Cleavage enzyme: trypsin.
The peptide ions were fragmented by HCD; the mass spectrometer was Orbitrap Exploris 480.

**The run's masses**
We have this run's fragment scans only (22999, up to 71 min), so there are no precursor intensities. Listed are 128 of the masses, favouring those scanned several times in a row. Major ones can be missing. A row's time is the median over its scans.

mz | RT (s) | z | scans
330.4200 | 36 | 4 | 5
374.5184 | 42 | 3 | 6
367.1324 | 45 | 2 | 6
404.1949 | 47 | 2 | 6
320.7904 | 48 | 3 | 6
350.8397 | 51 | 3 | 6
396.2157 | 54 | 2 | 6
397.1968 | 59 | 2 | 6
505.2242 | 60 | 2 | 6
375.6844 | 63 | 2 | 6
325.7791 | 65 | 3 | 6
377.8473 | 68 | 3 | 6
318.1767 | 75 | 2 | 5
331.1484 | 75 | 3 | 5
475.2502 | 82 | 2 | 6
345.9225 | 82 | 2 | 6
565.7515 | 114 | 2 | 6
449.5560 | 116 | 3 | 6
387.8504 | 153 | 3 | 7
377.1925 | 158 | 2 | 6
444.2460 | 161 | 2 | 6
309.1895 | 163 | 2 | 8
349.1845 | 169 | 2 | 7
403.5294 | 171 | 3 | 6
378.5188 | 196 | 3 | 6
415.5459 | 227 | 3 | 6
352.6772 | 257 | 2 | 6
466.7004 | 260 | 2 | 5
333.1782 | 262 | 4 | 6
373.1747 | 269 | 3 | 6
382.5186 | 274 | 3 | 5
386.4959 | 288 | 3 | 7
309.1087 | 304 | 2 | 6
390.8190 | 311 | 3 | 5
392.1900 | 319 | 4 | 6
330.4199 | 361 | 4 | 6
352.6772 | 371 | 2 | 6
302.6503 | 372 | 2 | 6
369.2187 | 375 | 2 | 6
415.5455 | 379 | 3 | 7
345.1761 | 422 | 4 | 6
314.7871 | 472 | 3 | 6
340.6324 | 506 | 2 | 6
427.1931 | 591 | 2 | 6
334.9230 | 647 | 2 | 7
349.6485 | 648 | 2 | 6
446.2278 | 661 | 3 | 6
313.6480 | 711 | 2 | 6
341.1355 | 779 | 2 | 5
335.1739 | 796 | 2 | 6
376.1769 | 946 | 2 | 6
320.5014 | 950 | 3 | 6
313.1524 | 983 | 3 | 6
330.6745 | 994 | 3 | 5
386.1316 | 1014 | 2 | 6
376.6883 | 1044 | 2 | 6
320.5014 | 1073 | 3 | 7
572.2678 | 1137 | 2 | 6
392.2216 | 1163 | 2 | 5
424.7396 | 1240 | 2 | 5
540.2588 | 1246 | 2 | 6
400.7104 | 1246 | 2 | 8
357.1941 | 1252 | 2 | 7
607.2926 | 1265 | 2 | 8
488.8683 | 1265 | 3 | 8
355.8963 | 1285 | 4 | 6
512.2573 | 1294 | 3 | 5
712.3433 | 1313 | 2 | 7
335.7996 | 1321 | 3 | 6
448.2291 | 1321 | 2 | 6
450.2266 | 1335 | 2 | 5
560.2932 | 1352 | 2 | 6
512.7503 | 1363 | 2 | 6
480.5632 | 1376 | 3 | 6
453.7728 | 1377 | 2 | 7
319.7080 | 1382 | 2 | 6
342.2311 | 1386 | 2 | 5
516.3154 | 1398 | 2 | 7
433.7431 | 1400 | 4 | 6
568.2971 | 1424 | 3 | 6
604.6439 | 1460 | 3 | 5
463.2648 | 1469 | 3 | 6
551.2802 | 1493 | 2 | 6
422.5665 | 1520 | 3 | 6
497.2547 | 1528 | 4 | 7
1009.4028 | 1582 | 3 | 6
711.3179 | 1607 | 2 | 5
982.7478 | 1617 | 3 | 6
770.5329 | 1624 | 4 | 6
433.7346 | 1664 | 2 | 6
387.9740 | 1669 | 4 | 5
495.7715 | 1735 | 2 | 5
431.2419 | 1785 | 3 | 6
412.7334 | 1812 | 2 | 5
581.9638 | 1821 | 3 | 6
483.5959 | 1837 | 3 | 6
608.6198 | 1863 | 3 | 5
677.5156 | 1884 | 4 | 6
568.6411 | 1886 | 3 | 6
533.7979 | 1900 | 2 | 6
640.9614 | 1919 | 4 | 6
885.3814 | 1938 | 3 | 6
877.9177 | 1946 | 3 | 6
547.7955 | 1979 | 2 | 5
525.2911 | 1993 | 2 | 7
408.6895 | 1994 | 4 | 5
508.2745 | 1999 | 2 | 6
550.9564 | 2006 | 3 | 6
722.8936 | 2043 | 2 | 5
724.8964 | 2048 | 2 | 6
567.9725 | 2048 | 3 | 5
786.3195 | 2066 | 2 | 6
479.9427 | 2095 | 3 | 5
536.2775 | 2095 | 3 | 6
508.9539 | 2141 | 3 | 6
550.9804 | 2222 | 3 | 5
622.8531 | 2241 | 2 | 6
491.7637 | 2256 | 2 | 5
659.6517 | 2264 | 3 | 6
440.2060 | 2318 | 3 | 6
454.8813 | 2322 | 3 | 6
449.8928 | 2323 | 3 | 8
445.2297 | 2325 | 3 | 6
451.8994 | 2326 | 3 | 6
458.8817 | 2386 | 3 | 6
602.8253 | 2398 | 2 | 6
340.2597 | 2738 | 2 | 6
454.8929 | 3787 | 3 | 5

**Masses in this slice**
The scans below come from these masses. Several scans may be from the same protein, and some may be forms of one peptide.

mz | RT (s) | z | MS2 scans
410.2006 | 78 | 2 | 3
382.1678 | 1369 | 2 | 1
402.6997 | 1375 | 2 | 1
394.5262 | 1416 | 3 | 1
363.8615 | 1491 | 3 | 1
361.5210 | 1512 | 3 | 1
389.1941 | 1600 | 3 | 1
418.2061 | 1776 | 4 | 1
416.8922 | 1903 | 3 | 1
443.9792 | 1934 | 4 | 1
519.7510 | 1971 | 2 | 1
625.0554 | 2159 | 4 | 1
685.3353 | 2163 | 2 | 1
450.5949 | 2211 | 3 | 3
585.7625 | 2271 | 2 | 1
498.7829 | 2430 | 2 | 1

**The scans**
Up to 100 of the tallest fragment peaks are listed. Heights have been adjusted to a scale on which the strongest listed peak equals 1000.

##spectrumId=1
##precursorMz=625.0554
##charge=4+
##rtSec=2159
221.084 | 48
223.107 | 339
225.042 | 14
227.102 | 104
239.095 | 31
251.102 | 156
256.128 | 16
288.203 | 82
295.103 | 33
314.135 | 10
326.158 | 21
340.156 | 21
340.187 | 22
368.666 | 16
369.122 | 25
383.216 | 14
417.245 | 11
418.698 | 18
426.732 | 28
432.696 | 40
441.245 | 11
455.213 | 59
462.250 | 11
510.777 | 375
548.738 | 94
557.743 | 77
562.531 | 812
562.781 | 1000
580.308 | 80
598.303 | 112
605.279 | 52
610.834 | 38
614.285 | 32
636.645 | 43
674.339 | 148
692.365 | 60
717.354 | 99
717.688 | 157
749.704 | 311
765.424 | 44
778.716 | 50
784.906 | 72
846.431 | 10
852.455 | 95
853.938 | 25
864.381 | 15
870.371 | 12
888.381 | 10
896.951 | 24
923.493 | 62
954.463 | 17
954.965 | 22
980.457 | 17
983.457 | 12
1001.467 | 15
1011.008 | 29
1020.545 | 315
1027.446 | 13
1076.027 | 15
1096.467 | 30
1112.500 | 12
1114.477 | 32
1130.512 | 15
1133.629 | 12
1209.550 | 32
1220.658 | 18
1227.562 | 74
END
Peaks accounted for: a2 223.107, int(PE) 227.102, b2 251.102, int(PAS) 256.128, y2 288.203, int(SPE) 314.135, int(PEL) 340.187, y6^2 383.216, y3 417.245, y7^2 426.732, int(PASGK) 441.245, int(PELD) 455.213, y8^2 462.250, y9^2 510.777, b10-18^2 548.738, b10^2 557.743, y20^4 562.531, y20^4 M+1 562.781, y4 580.308, y16^3 598.303, y11^2 610.834, y17^3 636.645, y18^3 674.339, y12^2 692.365, y19^3 717.354, y19^3 M+1 717.688, y20^3 749.704, y6 765.424, y21^3 778.716, y14^2 784.906, y7 852.455, y16^2 896.951, y8 923.493, y17^2 954.463, y17^2 M+1 954.965, y18^2 1011.008, y9 1020.545, b10-18 1096.467, b10 1114.477, y10 1133.629, y11 1220.658
Suggested sequence: YSPELDSHGQYSLPASGKYELR
Estimated confidence: near certain, 99%
Runners-up: none

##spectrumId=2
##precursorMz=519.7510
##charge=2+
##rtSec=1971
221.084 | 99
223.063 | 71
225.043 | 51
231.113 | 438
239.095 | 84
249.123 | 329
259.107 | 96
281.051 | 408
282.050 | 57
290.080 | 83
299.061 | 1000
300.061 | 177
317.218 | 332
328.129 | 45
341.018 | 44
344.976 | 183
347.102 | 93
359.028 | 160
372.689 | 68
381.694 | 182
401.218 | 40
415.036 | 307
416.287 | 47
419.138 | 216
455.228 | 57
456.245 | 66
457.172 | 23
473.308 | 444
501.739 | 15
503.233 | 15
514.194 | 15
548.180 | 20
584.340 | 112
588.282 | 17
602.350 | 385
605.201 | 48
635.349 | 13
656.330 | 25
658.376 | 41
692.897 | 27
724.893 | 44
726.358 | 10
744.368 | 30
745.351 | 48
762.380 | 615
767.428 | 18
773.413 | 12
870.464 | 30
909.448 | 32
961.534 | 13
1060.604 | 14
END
Peaks accounted for: a2 249.123, b2-18 259.107, int(C[+57.0215]E) 290.080, y3 317.218, int(C[+57.0215]EG) 347.102, y7-18^2 372.689, y7^2 381.694, y4 416.287, b3-18 419.138, y8^2 455.228, y5 473.308, b4-18 548.180, y6-18 584.340, y6 602.350, b5-18 605.201, y7-18 744.368, y7-17 745.351, y7 762.380, y8 909.448
Suggested sequence: EFC[+57.0215]EGVGLK
Estimated confidence: near certain, 99%
Runners-up: none

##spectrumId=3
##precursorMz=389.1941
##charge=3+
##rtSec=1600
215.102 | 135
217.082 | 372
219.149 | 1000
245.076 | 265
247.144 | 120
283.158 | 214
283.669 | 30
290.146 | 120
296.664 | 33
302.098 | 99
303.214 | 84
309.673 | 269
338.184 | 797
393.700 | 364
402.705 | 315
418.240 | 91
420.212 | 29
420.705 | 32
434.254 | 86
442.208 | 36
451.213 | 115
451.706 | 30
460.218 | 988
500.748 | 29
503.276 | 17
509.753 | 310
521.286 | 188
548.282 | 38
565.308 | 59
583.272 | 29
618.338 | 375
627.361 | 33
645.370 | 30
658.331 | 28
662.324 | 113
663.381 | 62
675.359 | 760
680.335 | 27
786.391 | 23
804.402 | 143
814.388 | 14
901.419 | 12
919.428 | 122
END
Peaks accounted for: int(VD) 215.102, int(DE-28) 217.082, a2 219.149, int(DE) 245.076, b2 247.144, int(DEG) 302.098, y2 303.214, y5^2 309.673, y6^2 338.184, y7-18^2 393.700, y7^2 402.705, y3 434.254, y8-18^2 451.213, y8-17^2 451.706, y8^2 460.218, y9-18^2 500.748, y4-18 503.276, y9^2 509.753, y4 521.286, y5 618.338, y6-17 658.331, y6 675.359, y7-18 786.391, y7 804.402, y8-18 901.419, y8 919.428
Suggested sequence: FVDEGPSMKR
Estimated confidence: near certain, 99%
Runners-up: none

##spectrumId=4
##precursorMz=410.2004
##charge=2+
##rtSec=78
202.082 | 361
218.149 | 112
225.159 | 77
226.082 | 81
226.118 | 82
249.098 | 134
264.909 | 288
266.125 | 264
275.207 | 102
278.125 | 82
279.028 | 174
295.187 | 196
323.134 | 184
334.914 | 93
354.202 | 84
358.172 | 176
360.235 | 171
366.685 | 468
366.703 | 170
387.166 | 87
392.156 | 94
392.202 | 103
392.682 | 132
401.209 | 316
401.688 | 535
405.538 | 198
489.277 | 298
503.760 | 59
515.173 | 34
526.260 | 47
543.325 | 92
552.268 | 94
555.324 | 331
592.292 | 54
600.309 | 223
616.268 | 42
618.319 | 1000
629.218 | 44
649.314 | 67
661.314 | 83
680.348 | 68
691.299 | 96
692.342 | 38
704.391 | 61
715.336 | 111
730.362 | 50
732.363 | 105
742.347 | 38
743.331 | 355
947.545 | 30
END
Peaks accounted for: b2 202.082, y6-17^2 358.172, y3 360.235, y6^2 366.685, precursor-17^2 401.688, y4 489.277, y5-18 600.309, b5 616.268, y5 618.319, y6-17 715.336, y6 732.363
Suggested sequence: SNEERGK
Estimated confidence: near certain, 98%
Runners-up: none

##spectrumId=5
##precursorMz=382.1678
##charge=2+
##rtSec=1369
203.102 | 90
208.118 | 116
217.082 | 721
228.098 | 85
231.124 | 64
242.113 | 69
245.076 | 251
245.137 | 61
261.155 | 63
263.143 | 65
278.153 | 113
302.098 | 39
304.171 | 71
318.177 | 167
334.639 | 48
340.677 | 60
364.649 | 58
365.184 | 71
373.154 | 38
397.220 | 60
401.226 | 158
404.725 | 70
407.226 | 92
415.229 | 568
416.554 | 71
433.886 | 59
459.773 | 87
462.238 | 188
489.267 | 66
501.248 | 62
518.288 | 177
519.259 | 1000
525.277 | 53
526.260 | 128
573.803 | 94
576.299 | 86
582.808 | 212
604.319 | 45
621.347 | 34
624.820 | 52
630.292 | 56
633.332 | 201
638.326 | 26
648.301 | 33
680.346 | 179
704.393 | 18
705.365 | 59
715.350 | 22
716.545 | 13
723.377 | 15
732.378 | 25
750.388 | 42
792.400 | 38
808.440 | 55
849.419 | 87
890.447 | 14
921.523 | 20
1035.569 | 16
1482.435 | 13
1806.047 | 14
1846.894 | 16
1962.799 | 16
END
Peaks accounted for: a2 217.082, int(GPS) 242.113, b2 245.076, y2 278.153, b3 302.098, y3 365.184, int(GPSM) 373.154, y4 462.238, y5-18 501.248, y5 519.259, y6-18 630.292, y6 648.301
Suggested sequence: DEGPSMK
Estimated confidence: near certain, 99%
Runners-up: none

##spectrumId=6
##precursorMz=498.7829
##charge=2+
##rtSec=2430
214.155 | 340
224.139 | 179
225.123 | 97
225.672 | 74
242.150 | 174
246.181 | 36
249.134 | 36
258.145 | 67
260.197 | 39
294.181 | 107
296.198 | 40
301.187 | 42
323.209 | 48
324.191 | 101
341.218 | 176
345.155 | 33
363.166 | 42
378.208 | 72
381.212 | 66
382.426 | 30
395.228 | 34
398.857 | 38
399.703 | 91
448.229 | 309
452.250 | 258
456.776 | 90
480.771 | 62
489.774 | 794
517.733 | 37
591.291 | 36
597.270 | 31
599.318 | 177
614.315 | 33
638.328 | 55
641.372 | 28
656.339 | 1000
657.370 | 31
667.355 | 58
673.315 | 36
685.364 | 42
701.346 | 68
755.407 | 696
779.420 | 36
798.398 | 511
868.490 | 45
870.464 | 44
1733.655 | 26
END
Peaks accounted for: a2 214.155, b2-18 224.139, b2-17 225.123, b2 242.150, y2 294.181, b3-18 323.209, b3-17 324.191, b3 341.218, int(GFGT) 363.166, y7^2 378.208, b4-17 381.212, y3 395.228, y4 452.250, precursor-18^2 489.774, y5 599.318, y6-18 638.328, y6 656.339, b7-18 685.364, y7 755.407, y8 868.490
Suggested sequence: QLVGFGTFK
Estimated confidence: very likely, 90%
Runners-up: none

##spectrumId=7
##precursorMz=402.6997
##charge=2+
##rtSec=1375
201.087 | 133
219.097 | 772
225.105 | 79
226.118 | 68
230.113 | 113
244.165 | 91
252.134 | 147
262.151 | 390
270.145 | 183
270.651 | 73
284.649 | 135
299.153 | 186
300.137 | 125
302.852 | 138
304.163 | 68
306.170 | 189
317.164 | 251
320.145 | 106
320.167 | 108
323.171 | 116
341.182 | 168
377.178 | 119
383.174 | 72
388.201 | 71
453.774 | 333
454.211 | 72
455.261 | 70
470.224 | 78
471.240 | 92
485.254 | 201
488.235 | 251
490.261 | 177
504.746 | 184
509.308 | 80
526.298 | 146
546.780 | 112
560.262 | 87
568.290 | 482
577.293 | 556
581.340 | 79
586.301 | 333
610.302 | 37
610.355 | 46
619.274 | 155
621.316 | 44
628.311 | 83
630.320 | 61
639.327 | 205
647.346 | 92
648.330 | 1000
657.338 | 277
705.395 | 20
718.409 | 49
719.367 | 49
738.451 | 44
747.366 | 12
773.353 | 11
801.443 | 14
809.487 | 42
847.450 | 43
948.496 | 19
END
Peaks accounted for: y2-18 201.087, y2 219.097, int(PAT-18) 252.134, int(PAT) 270.145, b6-18^2 284.649, b3-18 299.153, b3-17 300.137, b3 317.164, y3 320.145, b7-18^2 320.167, int(PATA) 341.182, y5-18 470.224, b5 485.254, y5 488.235, b6-18 568.290, b6 586.301, y6 619.274, b7-18 639.327, b7 657.338, y7 747.366
Suggested sequence: GKMPATAE
Estimated confidence: near certain, 99%
Runners-up: none

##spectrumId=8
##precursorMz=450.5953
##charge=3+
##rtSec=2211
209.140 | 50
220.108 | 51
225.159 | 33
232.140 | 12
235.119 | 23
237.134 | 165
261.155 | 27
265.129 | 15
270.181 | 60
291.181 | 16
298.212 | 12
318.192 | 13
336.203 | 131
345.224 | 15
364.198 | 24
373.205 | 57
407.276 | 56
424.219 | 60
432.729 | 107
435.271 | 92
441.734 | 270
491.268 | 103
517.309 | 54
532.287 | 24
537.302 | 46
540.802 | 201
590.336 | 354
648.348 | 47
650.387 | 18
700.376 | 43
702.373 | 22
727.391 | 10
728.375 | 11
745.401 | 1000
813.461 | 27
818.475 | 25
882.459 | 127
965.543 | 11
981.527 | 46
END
Peaks accounted for: int(VH-28) 209.140, y2 232.140, int(HP) 235.119, int(VH) 237.134, b3 270.181, int(VVV) 298.212, int(VVH) 336.203, y3 345.224, y7-18^2 364.198, y7^2 373.205, y8-18^2 432.729, int(VVVH) 435.271, y8^2 441.734, y9^2 491.268, y5 517.309, y10-17^2 532.287, y10^2 540.802, y11^2 590.336, y6 648.348, y7-18 727.391, y7-17 728.375, y7 745.401, y8 882.459, y9 981.527
Suggested sequence: GLVVVHPMTALGR
Estimated confidence: near certain, 99%
Runners-up: none
Probably co-isolated: AANKFPAIIYGGK [z=3] - y3 261.155, y4 424.219, y5 537.302, y6 650.387, b7 700.376, b8 813.461, y8 818.475, y9 965.543

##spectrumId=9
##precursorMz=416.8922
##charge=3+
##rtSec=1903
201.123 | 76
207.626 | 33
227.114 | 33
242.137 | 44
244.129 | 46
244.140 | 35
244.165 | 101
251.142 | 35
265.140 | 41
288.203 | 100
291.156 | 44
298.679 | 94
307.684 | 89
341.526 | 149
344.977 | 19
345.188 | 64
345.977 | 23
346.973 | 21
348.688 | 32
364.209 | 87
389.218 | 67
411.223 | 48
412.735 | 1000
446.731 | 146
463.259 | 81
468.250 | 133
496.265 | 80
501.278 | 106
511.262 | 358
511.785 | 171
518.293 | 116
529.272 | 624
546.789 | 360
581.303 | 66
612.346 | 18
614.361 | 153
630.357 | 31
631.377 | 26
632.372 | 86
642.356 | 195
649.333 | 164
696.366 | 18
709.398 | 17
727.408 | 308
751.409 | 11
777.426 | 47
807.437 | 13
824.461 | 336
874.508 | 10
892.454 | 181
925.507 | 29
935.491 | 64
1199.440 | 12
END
Peaks accounted for: y2 288.203, y6^2 389.218, y7^2 446.731, y8^2 496.265, y4 518.293, y9^2 546.789, y5 649.333, y6 777.426, y7 892.454
Suggested sequence: GVTVDKMTELR
Estimated confidence: near certain, 99%
Runners-up: none
Probably co-isolated: SRTPSLPTPPTREPK [z=4] - b2 244.140, y2 244.165, b3 345.188, b5 529.272, y5 630.357, b6 642.356, y6 727.408, y7 824.461, y8 925.507

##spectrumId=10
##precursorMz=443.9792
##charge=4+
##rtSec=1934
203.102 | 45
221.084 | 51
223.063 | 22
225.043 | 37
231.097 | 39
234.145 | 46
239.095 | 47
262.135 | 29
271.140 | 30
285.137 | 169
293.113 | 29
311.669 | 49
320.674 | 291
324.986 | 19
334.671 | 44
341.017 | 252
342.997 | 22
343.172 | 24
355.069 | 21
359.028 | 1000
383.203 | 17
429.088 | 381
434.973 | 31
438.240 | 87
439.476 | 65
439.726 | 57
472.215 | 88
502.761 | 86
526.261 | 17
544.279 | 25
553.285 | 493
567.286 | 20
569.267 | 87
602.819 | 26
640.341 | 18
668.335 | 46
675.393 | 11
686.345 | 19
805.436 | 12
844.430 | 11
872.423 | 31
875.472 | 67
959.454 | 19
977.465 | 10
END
Peaks accounted for: y2 234.145, b5^2 285.137, b6^2 334.671, b3 343.172, int(REP) 383.203, y7^2 438.240, precursor-18^4 439.476, precursor-17^4 439.726, b4 472.215, y8^2 502.761, y9-18^2 544.279, y9^2 553.285, b5 569.267, y10^2 602.819, a6 640.341, b6 668.335, y5 675.393, y7 875.472
Suggested sequence: GEREPVTEAERVWSK
Estimated confidence: near certain, 99%
Runners-up: none

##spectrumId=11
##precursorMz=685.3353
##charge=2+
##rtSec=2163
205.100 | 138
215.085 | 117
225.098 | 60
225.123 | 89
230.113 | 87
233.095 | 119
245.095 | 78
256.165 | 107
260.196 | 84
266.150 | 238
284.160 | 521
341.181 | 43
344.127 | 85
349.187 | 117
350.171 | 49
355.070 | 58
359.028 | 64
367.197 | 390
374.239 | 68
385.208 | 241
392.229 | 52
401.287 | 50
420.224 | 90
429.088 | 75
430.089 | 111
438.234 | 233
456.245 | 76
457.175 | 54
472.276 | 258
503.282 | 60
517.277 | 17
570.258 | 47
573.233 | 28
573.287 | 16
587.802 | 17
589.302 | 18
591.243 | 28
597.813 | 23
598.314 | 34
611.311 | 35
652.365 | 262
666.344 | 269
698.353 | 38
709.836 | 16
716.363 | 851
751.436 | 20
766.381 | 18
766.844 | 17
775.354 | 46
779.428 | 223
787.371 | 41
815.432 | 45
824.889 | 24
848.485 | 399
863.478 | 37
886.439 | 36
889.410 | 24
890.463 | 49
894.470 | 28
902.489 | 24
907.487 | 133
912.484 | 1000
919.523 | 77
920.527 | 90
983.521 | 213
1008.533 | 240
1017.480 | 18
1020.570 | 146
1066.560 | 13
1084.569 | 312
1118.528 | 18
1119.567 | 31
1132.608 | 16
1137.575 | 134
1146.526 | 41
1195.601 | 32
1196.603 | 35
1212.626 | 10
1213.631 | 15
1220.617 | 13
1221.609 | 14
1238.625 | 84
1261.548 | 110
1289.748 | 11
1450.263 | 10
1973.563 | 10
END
Peaks accounted for: a2 205.100, b2-18 215.085, b2 233.095, y2 260.196, b3-18 344.127, y3 374.239, y4 503.282, b5-18 573.233, b5 591.243, y5 666.344, y6 779.428, y7-17 890.463, y7 907.487, y8 1008.533, y9-18 1119.567, y9 1137.575, y10-18 1220.617, y10 1238.625
Suggested sequence: MTETQIYENIK
Estimated confidence: near certain, 99%
Runners-up: none

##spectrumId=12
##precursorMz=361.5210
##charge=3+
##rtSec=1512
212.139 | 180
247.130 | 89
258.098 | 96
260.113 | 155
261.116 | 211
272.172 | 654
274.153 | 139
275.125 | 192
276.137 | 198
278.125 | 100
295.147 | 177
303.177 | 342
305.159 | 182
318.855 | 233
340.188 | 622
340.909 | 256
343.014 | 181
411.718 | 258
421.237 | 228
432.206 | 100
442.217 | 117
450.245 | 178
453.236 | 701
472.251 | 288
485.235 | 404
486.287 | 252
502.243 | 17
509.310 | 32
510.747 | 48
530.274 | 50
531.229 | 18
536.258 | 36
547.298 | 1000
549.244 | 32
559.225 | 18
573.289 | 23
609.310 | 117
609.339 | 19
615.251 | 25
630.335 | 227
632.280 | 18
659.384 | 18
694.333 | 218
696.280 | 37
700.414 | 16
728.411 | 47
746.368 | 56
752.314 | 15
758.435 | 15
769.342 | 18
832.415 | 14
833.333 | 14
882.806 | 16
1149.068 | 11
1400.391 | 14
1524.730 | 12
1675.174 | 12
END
Peaks accounted for: y4^2 274.153, y2 303.177, precursor-64^3 340.188, y6^2 411.718, y3 450.245, y7-64^2 453.236, y7^2 485.235, y4-17 530.274, b4 536.258, y4 547.298, y5-64 630.335, y5 694.333, y6-64 758.435
Suggested sequence: LM[+15.9949]KM[+15.9949]PFQR
Estimated confidence: near certain, 99%
Runners-up: none

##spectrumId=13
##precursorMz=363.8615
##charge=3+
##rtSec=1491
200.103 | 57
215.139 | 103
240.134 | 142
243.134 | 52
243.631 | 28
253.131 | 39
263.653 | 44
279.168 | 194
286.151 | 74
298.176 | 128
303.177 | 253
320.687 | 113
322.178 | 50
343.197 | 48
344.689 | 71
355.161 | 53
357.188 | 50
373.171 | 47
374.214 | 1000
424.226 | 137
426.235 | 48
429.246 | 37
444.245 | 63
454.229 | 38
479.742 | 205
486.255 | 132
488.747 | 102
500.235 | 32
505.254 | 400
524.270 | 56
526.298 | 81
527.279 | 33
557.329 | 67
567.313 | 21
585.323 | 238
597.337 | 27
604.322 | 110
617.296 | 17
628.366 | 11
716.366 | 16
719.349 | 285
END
Peaks accounted for: int(AQ) 200.103, a2 215.139, b2 243.134, b4^2 243.631, y4^2 253.131, y2-17 286.151, y2 303.177, int(KDV) 343.197, int(EKD-18) 355.161, y3-17 357.188, int(EKD) 373.171, y3 374.214, y7^2 424.226, y8-18^2 479.742, b4 486.255, y8^2 488.747, y4 505.254, a5 557.329, b5-18 567.313, b5 585.323, y5 604.322, b6 716.366, y6 719.349
Suggested sequence: LEKDVMAQR
Estimated confidence: near certain, 99%
Runners-up: none

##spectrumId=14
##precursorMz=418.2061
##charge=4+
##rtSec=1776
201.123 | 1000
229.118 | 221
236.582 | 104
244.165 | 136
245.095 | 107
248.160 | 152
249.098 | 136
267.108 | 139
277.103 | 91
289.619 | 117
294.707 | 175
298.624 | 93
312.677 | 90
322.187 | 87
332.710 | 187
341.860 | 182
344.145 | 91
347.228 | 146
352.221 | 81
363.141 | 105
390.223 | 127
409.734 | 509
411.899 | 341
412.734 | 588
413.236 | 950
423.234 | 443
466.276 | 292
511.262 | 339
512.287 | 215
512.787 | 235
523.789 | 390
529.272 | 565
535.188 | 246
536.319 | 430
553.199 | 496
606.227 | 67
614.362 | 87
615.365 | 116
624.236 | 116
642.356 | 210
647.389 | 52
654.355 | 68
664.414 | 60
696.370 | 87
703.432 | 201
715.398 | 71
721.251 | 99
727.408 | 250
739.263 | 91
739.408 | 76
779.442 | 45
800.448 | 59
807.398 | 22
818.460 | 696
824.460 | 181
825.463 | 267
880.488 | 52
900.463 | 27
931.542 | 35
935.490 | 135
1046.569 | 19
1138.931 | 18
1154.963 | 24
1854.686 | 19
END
Peaks accounted for: y2 248.160, b2-18 249.098, b2 267.108, b5^2 277.103, y5^2 294.707, int(DID) 344.145, y3 347.228, y6^2 352.221, b3-18 363.141, y7^2 409.734, y8^2 466.276, y9^2 523.789, b5-18 535.188, b5 553.199, b6-18 606.227, b6 624.236, y6 703.432, b7-18 721.251, b7 739.263, y7-18 800.448, y7 818.460, y8 931.542, y9 1046.569
Suggested sequence: EHNDGADIDDLKVTK
Estimated confidence: near certain, 99%
Runners-up: none

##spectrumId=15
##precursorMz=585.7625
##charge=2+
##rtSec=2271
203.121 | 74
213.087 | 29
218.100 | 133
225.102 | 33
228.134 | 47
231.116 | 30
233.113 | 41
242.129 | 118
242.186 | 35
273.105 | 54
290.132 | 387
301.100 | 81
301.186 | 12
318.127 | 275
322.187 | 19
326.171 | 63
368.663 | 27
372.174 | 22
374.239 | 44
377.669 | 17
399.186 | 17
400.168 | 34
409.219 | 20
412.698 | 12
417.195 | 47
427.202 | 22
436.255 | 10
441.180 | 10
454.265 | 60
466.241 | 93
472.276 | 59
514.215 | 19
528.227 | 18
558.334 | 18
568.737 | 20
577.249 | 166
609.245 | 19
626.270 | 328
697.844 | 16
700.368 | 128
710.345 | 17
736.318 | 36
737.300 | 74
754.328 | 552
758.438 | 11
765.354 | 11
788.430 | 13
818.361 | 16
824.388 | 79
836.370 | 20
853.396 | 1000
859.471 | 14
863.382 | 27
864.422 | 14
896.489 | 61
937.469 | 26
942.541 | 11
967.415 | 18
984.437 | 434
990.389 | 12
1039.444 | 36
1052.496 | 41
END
Peaks accounted for: int(MV-28) 203.121, int(VQ) 228.134, int(MV) 231.116, a2 290.132, b2 318.127, y2 322.187, y6-18^2 368.663, y6^2 377.669, b3-18 399.186, y3 409.219, b3 417.195, y7^2 427.202, y4 466.241, b4-17 528.227, precursor-17^2 577.249, y5-17 609.245, y5 626.270, y6-18 736.318, y6-17 737.300, y6 754.328, y7-17 836.370, y7 853.396, y8-17 967.415, y8 984.437
Suggested sequence: WMVQC[+57.0215]GSFR
Estimated confidence: near certain, 99%
Runners-up: none

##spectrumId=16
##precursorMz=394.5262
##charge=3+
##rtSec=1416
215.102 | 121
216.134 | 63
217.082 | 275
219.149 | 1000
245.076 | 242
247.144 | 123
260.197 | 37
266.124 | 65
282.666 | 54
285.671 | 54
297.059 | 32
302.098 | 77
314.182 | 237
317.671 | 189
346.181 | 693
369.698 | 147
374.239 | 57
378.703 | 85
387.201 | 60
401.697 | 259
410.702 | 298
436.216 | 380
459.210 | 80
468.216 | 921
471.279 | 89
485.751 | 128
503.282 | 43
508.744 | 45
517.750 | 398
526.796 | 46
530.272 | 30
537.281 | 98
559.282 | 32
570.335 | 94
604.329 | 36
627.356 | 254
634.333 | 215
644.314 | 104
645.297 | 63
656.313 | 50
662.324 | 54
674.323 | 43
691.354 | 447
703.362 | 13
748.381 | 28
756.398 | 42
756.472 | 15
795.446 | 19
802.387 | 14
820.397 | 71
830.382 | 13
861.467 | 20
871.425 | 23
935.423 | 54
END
Compared with scan 3, this peptide measures about 16.00 Da heavier. Recurring here: scan 3's b2. Shifted by that mass, divided by the ion's charge: that scan's y4 to 537.281, y5 to 634.333, y5^2 to 317.671, y6 to 691.354, y6^2 to 346.181.
Peaks accounted for: int(VD) 215.102, int(DE-28) 217.082, a2 219.149, int(DE) 245.076, b2 247.144, y5-64^2 285.671, int(DEG) 302.098, y6-64^2 314.182, y5^2 317.671, y6^2 346.181, y7-64^2 378.703, y7-18^2 401.697, y7^2 410.702, y8-64^2 436.216, y8-18^2 459.210, y8^2 468.216, y9-64^2 485.751, y9-18^2 508.744, y9^2 517.750, y4 537.281, y5-64 570.335, y6-64 627.356, y5 634.333, y6-17 674.323, y6 691.354, y7-64 756.398, y7-18 802.387, y7 820.397, y8-64 871.425, y8 935.423
Suggested sequence: FVDEGPSM[+15.9949]KR
Estimated confidence: near certain, 99%
Runners-up: none

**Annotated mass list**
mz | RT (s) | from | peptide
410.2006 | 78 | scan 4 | SNEERGK
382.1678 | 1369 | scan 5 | DEGPSMK
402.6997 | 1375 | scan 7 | GKMPATAE
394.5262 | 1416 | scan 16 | FVDEGPSM[+15.9949]KR
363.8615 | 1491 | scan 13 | LEKDVMAQR
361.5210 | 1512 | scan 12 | LM[+15.9949]KM[+15.9949]PFQR
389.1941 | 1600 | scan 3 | FVDEGPSMKR
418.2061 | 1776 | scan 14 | EHNDGADIDDLKVTK
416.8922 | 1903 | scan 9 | GVTVDKMTELR
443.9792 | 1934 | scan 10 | GEREPVTEAERVWSK
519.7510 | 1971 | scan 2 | EFC[+57.0215]EGVGLK
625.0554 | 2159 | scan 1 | YSPELDSHGQYSLPASGKYELR
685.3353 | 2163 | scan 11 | MTETQIYENIK
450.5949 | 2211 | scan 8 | GLVVVHPMTALGR
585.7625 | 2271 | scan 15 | WMVQC[+57.0215]GSFR
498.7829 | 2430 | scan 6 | QLVGFGTFK